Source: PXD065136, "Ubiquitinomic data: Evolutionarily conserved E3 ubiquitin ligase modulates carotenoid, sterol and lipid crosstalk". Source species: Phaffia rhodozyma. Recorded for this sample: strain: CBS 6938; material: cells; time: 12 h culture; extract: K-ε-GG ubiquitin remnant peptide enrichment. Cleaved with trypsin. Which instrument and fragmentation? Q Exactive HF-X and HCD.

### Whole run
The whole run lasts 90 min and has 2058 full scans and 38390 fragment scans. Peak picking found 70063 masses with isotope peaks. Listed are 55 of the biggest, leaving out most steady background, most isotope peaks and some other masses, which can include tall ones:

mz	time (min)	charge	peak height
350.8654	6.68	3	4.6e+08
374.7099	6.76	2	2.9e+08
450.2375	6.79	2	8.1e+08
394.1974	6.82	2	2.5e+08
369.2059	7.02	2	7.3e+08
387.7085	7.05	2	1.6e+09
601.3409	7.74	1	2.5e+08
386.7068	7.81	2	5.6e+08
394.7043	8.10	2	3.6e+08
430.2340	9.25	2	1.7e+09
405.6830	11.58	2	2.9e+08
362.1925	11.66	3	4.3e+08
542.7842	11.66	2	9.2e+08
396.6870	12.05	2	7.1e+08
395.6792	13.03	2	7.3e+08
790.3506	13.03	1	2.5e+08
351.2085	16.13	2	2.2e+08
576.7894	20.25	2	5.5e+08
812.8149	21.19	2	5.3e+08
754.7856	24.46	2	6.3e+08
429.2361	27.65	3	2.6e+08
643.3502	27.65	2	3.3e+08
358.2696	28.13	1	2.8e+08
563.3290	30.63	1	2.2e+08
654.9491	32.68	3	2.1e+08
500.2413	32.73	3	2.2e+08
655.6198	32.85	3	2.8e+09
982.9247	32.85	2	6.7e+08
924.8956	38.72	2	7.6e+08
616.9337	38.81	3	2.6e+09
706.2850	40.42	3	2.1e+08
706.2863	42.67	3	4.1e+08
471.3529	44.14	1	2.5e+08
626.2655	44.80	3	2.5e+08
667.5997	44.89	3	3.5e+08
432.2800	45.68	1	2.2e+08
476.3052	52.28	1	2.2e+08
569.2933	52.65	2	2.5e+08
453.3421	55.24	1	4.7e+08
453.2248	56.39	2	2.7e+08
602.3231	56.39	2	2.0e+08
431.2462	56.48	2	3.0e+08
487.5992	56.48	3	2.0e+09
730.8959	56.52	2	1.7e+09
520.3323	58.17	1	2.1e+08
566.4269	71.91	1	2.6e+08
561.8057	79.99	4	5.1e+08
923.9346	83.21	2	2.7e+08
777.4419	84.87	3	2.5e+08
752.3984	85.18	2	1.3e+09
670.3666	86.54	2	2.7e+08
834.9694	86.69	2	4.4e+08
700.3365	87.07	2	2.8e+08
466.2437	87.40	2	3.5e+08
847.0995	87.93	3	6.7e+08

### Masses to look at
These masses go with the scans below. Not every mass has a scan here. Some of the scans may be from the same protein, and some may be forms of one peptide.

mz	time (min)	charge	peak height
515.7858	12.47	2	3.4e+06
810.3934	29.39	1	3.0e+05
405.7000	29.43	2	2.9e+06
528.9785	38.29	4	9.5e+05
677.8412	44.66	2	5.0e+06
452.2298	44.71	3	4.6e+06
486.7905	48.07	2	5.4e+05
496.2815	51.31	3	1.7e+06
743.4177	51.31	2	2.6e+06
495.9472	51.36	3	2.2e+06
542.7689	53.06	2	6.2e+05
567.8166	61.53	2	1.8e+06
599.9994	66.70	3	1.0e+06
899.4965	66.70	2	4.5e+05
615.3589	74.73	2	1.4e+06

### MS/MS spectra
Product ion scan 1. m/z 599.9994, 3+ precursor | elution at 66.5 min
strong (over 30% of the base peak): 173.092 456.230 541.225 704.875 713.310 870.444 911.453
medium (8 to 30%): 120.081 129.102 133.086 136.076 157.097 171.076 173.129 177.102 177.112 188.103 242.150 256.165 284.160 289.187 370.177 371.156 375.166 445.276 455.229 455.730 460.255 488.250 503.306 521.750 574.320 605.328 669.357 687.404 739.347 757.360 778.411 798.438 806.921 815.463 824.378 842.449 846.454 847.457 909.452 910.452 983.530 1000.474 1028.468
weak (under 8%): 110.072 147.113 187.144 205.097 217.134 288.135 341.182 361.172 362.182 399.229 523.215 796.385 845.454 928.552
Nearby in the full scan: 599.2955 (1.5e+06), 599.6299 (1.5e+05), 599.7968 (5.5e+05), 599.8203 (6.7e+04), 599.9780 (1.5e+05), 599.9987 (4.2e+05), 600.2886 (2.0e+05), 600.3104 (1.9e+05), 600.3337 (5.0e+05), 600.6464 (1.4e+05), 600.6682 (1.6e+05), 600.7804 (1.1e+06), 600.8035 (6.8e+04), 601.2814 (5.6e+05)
Peptide call: NSRPNTSLLQIEGVAAK
Reliability: 99%
Source protein: 60s ribosomal protein l33-a-like protein (A0A0F7SHC6, Phaffia rhodozyma)
What each peak is:
147.11 → y1
289.19 → y3
445.28 → y5
574.32 → y6
687.40 → y7
815.46 → y8
928.55 → y9
757.36 → b7
870.44 → b8
983.53 → b9
129.10 → y1-H2O
798.44 → y8-NH3
399.23 → y8-H2O++
739.35 → b7-H2O
370.18 → b7-H2O++
842.45 → a8

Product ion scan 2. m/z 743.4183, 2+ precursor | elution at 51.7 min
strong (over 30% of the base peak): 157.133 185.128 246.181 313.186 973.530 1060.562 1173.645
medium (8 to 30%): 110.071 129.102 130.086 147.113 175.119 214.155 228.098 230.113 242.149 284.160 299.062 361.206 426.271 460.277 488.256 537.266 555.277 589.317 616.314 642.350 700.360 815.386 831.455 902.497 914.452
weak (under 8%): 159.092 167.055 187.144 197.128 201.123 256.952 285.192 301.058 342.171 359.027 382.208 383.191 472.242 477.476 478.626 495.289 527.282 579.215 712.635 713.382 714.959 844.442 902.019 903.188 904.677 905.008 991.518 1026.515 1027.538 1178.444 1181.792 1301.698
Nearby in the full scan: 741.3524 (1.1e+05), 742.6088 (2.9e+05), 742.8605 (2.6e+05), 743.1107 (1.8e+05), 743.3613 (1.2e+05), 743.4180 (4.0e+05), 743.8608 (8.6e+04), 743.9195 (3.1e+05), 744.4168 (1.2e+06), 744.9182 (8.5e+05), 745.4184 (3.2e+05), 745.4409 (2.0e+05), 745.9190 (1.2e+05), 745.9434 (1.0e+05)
Peptide call: ALQISAAK[+114.0429]EVDVK
Reliability: 99%
Source protein: 40S ribosomal protein S7 (A0A0F7SW97, Phaffia rhodozyma)
What each peak is:
147.11 → y1
246.18 → y2
361.21 → y3
460.28 → y4
589.32 → y5
831.46 → y6
902.50 → y7
973.53 → y8
1060.56 → y9
1173.65 → y10
1301.70 → y11
185.13 → b2
313.19 → b3
426.27 → b4
129.10 → y1-H2O
130.09 → y1-NH3
642.35 → y11-H2O++
495.29 → b5-H2O
157.13 → a2
285.19 → a3
201.12 → internal IS
214.16 → internal LQ-CO
230.11 → internal SAA
242.15 → internal LQ

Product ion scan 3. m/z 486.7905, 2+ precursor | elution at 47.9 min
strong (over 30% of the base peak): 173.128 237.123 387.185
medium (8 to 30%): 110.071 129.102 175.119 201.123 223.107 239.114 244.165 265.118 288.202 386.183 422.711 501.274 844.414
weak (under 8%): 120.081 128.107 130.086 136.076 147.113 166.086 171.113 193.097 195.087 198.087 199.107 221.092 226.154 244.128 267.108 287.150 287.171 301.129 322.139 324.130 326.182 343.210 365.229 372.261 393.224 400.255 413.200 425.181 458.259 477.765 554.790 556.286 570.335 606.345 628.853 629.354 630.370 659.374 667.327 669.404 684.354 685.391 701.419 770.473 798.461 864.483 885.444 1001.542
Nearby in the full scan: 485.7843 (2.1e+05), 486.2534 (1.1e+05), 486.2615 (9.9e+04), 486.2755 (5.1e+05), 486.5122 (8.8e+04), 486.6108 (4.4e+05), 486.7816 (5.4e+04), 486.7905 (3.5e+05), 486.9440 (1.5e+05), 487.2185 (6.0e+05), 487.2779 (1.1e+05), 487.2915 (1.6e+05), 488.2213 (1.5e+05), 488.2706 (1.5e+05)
Peptide call: FRVNLPAR
Reliability: 70%
Lower-ranked matches: other 30%
Source protein: 60s ribosomal protein l33-a-like protein (A0A0F7SHC6, Phaffia rhodozyma), if the peptide is right
What each peak is:
175.12 → y1
343.21 → y3
570.34 → y5
669.40 → y6
630.37 → b5
798.46 → b7
326.18 → y3-NH3
287.15 → b2-NH3
120.08 → immonium F

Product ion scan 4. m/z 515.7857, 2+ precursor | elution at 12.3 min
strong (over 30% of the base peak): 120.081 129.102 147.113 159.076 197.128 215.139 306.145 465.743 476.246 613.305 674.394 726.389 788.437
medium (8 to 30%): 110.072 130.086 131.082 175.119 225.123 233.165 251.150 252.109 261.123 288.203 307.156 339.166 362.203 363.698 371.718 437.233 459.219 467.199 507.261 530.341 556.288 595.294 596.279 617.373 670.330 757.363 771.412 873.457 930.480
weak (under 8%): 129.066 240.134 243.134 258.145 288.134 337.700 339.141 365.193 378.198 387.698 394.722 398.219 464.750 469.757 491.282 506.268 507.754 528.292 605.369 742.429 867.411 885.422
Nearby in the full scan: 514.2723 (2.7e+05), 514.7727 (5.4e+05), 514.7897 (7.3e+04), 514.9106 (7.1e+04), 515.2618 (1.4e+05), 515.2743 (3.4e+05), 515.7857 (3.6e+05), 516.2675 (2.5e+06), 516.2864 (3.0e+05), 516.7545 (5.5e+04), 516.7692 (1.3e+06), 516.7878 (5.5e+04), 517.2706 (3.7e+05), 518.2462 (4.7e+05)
Peptide call: EINGSK[+114.0429]IR
Reliability: 99%
Source protein: 60s ribosomal protein l33-a-like protein (A0A0F7SHC6, Phaffia rhodozyma)
What each peak is:
175.12 → y1
288.20 → y2
530.34 → y3
617.37 → y4
674.39 → y5
337.70 → y5++
788.44 → y6
394.72 → y6++
243.13 → b2
771.41 → y6-NH3
225.12 → b2-H2O
339.17 → b3-H2O
215.14 → a2
Further peaks fit a co-eluting peptide: TGFIHNSQK (2+, m/z 516.27): y1 147.11, b2 159.08, b3 306.15, y3 362.20, y4 476.25, b5 556.29, y5 613.31, b6 670.33, y6 726.39, b7 757.36, y7 873.46, b8 885.42, y8 930.48

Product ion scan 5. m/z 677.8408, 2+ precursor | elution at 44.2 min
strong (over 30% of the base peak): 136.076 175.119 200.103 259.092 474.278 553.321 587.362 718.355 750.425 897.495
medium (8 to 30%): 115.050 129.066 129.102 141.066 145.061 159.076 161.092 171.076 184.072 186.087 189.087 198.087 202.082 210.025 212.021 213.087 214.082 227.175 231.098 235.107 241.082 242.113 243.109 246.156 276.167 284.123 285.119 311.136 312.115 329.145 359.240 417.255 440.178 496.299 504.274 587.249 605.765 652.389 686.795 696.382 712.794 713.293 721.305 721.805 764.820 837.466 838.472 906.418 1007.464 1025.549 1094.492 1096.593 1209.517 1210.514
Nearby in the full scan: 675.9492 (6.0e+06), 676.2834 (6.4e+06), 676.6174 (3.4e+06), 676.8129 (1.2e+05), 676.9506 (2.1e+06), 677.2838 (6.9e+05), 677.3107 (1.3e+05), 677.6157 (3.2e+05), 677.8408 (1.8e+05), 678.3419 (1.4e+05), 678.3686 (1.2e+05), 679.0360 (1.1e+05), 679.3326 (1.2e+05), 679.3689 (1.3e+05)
Peptide call: EEAQFYLGK[+114.0429]R
Reliability: 99%
Source protein: 60s ribosomal protein l33-a-like protein (A0A0F7SHC6, Phaffia rhodozyma)
What each peak is:
175.12 → y1
417.26 → y2
474.28 → y3
587.36 → y4
750.43 → y5
897.50 → y6
1025.55 → y7
1096.59 → y8
259.09 → b2
241.08 → b2-H2O
312.12 → b3-H2O
440.18 → b4-H2O
587.25 → b5-H2O
231.10 → a2
200.10 → internal AQ
311.14 → internal EAQ-H2O
329.15 → internal EAQ
136.08 → immonium Y

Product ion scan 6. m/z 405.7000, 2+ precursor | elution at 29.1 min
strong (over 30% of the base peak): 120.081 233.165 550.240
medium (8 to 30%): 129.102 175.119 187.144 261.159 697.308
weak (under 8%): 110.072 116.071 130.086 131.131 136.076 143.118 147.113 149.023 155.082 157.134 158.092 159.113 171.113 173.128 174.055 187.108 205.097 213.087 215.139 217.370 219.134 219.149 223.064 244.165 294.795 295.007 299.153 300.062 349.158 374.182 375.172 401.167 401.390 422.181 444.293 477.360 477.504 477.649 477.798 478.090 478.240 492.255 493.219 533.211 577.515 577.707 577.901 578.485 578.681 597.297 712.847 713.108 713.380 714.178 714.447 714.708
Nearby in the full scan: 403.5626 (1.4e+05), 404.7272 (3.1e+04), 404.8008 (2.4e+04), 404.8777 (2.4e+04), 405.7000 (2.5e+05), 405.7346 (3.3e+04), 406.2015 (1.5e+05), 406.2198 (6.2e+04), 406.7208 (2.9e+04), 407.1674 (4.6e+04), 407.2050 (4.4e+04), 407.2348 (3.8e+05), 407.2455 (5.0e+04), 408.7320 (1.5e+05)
Peptide call: LFGASC[+57.0215]R
Reliability: 99%
Source protein: 60s ribosomal protein l33-a-like protein (A0A0F7SHC6, Phaffia rhodozyma)
What each peak is:
175.12 → y1
422.18 → y3
493.22 → y4
550.24 → y5
697.31 → y6
349.16 → y6++
261.16 → b2
158.09 → y1-NH3
533.21 → y5-NH3
233.17 → a2
205.10 → internal FG
120.08 → immonium F

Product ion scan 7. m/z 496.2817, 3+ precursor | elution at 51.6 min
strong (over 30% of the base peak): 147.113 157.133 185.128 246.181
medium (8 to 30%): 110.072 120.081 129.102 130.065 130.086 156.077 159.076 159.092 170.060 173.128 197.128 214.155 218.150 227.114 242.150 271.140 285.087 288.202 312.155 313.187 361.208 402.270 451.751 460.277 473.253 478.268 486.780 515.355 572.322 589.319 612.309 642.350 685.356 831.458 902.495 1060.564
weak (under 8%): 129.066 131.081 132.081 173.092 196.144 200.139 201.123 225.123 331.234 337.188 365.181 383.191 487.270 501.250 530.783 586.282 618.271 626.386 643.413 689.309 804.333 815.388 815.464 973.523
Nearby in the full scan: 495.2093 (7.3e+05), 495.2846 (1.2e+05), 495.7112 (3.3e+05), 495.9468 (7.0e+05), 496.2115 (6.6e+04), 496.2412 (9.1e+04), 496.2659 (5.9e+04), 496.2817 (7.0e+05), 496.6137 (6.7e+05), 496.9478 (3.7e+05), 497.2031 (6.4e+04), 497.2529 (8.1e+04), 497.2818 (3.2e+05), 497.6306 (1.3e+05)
Peptide call: ALQISAAK[+114.0429]EVDVK picked at isotope +1
Reliability: 99%
Source protein: 40S ribosomal protein S7 (A0A0F7SW97, Phaffia rhodozyma)
What each peak is:
147.11 → y1
246.18 → y2
361.21 → y3
460.28 → y4
589.32 → y5
831.46 → y6
902.50 → y7
451.75 → y7++
973.52 → y8
487.27 → y8++
1060.56 → y9
530.78 → y9++
185.13 → b2
313.19 → b3
129.10 → y1-H2O
130.09 → y1-NH3
478.27 → y8-H2O++
642.35 → y11-H2O++
157.13 → a2
131.08 → internal SA-CO
159.08 → internal SA
173.13 → internal IS-CO
201.12 → internal IS
214.16 → internal LQ-CO
242.15 → internal LQ
586.28 → internal K[+114.0429]EVD

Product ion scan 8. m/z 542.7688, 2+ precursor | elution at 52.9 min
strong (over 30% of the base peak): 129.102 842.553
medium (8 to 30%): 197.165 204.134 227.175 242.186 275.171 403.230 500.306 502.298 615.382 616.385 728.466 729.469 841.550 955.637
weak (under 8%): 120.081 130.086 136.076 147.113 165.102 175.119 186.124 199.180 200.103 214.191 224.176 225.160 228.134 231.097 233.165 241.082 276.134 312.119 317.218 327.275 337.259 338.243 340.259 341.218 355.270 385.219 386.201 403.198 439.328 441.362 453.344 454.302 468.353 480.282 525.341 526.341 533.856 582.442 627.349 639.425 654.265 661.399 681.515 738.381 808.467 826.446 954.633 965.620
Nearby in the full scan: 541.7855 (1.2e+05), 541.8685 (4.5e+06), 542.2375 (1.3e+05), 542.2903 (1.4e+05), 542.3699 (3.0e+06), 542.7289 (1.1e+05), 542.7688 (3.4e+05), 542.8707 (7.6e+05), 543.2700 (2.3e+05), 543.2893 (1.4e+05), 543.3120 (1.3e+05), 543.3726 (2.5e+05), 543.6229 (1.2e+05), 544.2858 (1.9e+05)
Compared with scan 5, this peptide measures about 270.14 Da lighter. Moved by the same mass: that scan's y2 to 147.11 (y1 here), y3 to 204.13 (y2 here), y4 to 317.22 (y3 here), y5 to 480.28 (y4 here), y6 to 627.35 (y5 here).
Peptide call: EEAQFYLGK
Reliability: 90%
Source protein: 60s ribosomal protein l33-a-like protein (A0A0F7SHC6, Phaffia rhodozyma)
What each peak is:
147.11 → y1
204.13 → y2
317.22 → y3
480.28 → y4
627.35 → y5
826.45 → y7
129.10 → y1-H2O
130.09 → y1-NH3
186.12 → y2-H2O
738.38 → y6-NH3
241.08 → b2-H2O
312.12 → b3-H2O
231.10 → a2
120.08 → immonium F
136.08 → immonium Y
Further peaks fit a co-eluting peptide: KIILLVQAGK (2+, m/z 541.87): b2 242.19, y3 275.17, b3 355.27, y4 403.23, b4 468.35, y5 502.30, y6 615.38, y7 728.47, y8 841.55, y9 954.63

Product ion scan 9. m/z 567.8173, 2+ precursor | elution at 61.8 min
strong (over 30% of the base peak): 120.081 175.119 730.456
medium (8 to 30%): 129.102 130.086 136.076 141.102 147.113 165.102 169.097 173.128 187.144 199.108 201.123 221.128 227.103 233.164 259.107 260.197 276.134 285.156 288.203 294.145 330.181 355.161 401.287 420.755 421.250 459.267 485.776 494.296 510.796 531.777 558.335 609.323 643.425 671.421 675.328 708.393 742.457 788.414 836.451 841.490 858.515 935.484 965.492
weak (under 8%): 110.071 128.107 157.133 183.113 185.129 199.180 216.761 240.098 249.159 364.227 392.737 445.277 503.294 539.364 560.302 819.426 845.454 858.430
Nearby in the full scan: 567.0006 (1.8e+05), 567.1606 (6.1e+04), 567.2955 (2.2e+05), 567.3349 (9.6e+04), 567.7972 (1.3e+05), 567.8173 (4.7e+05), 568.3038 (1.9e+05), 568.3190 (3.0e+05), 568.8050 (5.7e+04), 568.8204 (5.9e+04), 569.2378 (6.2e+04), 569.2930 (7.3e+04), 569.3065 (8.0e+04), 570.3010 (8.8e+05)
Peptide call: [+42.0106]-SFQSK[+114.0429]ILR
Reliability: 99%
Source protein: 40S ribosomal protein S7 (A0A0F7SW97, Phaffia rhodozyma)
What each peak is:
175.12 → y1
288.20 → y2
401.29 → y3
643.43 → y4
730.46 → y5
858.52 → y6
503.29 → y7++
841.49 → y6-NH3
420.76 → y6-H2O++
421.25 → y6-NH3++
259.11 → b2-H2O
120.08 → immonium F
Further peaks fit a co-eluting peptide: APEQVDSFLK (2+, m/z 567.30): y1 147.11, b2 169.10, y2 260.20, y4 494.30, y5 609.32, y6 708.39, y7 836.45, y8 965.49

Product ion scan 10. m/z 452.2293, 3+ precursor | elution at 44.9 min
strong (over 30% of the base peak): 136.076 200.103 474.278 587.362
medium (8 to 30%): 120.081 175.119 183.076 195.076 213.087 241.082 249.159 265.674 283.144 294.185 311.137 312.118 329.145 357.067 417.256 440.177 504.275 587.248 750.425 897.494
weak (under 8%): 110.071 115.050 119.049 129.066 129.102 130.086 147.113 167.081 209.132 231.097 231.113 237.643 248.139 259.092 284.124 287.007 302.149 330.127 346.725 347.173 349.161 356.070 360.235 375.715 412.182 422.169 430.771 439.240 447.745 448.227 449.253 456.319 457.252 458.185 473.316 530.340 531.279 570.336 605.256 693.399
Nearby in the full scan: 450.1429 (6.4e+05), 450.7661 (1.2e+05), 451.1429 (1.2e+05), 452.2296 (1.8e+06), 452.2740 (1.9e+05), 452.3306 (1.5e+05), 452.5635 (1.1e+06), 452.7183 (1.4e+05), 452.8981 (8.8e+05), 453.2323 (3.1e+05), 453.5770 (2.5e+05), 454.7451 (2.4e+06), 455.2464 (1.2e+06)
The same neutral mass as scan 5, at another charge. Recurring here: scan 5's b2, y1, y2, y3, y4, y5 and y6.
Peptide call: EEAQFYLGK[+114.0429]R
Reliability: 99%
Source protein: 60s ribosomal protein l33-a-like protein (A0A0F7SHC6, Phaffia rhodozyma)
What each peak is:
175.12 → y1
417.26 → y2
209.13 → y2++
474.28 → y3
237.64 → y3++
587.36 → y4
294.19 → y4++
750.43 → y5
375.72 → y5++
897.49 → y6
449.25 → y6++
259.09 → b2
330.13 → b3
458.19 → b4
605.26 → b5
457.25 → y3-NH3
570.34 → y4-NH3
241.08 → b2-H2O
312.12 → b3-H2O
440.18 → b4-H2O
587.25 → b5-H2O
231.10 → a2
200.10 → internal AQ
283.14 → internal FY-CO
311.14 → internal FY
329.15 → internal EAQ
347.17 → internal AQF
120.08 → immonium F
136.08 → immonium Y

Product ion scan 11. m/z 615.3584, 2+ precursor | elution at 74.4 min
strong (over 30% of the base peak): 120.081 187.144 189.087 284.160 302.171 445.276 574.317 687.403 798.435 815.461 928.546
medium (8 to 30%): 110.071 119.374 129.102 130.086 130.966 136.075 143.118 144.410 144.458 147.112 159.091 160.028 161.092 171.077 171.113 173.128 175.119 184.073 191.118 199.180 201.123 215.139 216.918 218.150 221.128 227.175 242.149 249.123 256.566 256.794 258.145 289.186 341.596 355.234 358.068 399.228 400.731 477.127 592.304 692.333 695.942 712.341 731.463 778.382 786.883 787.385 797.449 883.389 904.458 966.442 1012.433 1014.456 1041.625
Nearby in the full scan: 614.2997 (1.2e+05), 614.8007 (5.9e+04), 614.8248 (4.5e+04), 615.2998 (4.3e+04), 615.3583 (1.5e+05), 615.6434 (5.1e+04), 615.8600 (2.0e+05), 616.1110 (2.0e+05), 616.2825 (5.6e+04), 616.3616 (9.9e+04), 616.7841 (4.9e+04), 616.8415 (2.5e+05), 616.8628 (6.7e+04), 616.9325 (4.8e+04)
Compared with scan 1, this peptide measures about 568.27 Da lighter. Shared peaks include scan 1's y1, y3, y5, y6, y7, y8 and y9. Shifted by that mass: scan 1's b7 to 189.09 (b2 here), b8 to 302.17 (b3 here).
Peptide call: TSLLQIEGVAAK
Reliability: 99%
Source protein: 60s ribosomal protein l33-a-like protein (A0A0F7SHC6, Phaffia rhodozyma)
What each peak is:
147.11 → y1
218.15 → y2
289.19 → y3
445.28 → y5
574.32 → y6
687.40 → y7
815.46 → y8
928.55 → y9
1041.63 → y10
189.09 → b2
302.17 → b3
129.10 → y1-H2O
130.09 → y1-NH3
201.12 → y2-NH3
797.45 → y8-H2O
798.44 → y8-NH3
399.23 → y8-H2O++
171.08 → b2-H2O
284.16 → b3-H2O
161.09 → a2
143.12 → internal VA-CO
171.11 → internal VA
199.18 → internal LL-CO
227.18 → internal LL
242.15 → internal LQ
355.23 → internal LLQ

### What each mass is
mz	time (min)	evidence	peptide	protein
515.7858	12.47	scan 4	EINGSK[+114.0429]IR	60s ribosomal protein l33-a-like protein (A0A0F7SHC6)
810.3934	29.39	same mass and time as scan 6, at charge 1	LFGASC[+57.0215]R	60s ribosomal protein l33-a-like protein (A0A0F7SHC6)
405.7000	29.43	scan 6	LFGASC[+57.0215]R	60s ribosomal protein l33-a-like protein (A0A0F7SHC6)
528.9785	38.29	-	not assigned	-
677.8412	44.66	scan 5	EEAQFYLGK[+114.0429]R	60s ribosomal protein l33-a-like protein (A0A0F7SHC6)
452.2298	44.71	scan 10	EEAQFYLGK[+114.0429]R	60s ribosomal protein l33-a-like protein (A0A0F7SHC6)
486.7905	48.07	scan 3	FRVNLPAR (uncertain)	60s ribosomal protein l33-a-like protein (A0A0F7SHC6), if the peptide is right
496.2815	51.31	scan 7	ALQISAAK[+114.0429]EVDVK picked at isotope +1	40S ribosomal protein S7 (A0A0F7SW97)
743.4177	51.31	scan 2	ALQISAAK[+114.0429]EVDVK	40S ribosomal protein S7 (A0A0F7SW97)
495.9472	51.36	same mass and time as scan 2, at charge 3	ALQISAAK[+114.0429]EVDVK	40S ribosomal protein S7 (A0A0F7SW97)
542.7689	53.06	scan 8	EEAQFYLGK	60s ribosomal protein l33-a-like protein (A0A0F7SHC6)
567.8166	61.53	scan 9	[+42.0106]-SFQSK[+114.0429]ILR	40S ribosomal protein S7 (A0A0F7SW97)
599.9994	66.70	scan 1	NSRPNTSLLQIEGVAAK	60s ribosomal protein l33-a-like protein (A0A0F7SHC6)
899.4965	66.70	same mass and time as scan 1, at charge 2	NSRPNTSLLQIEGVAAK	60s ribosomal protein l33-a-like protein (A0A0F7SHC6)
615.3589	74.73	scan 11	TSLLQIEGVAAK	60s ribosomal protein l33-a-like protein (A0A0F7SHC6)

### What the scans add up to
- Scans 1, 4, 5, 6, 8, 10 and 11: 6 peptides of 60s ribosomal protein l33-a-like protein (A0A0F7SHC6, Phaffia rhodozyma). These scans cover residues 21-47, 57-64 and 92-98 of its 106 residues. Scan 3 may belong here too.
- Scans 2, 7 and 9: 2 peptides of 40S ribosomal protein S7 (A0A0F7SW97, Phaffia rhodozyma). These scans cover residues 2-9 and 45-57 of its 196 residues.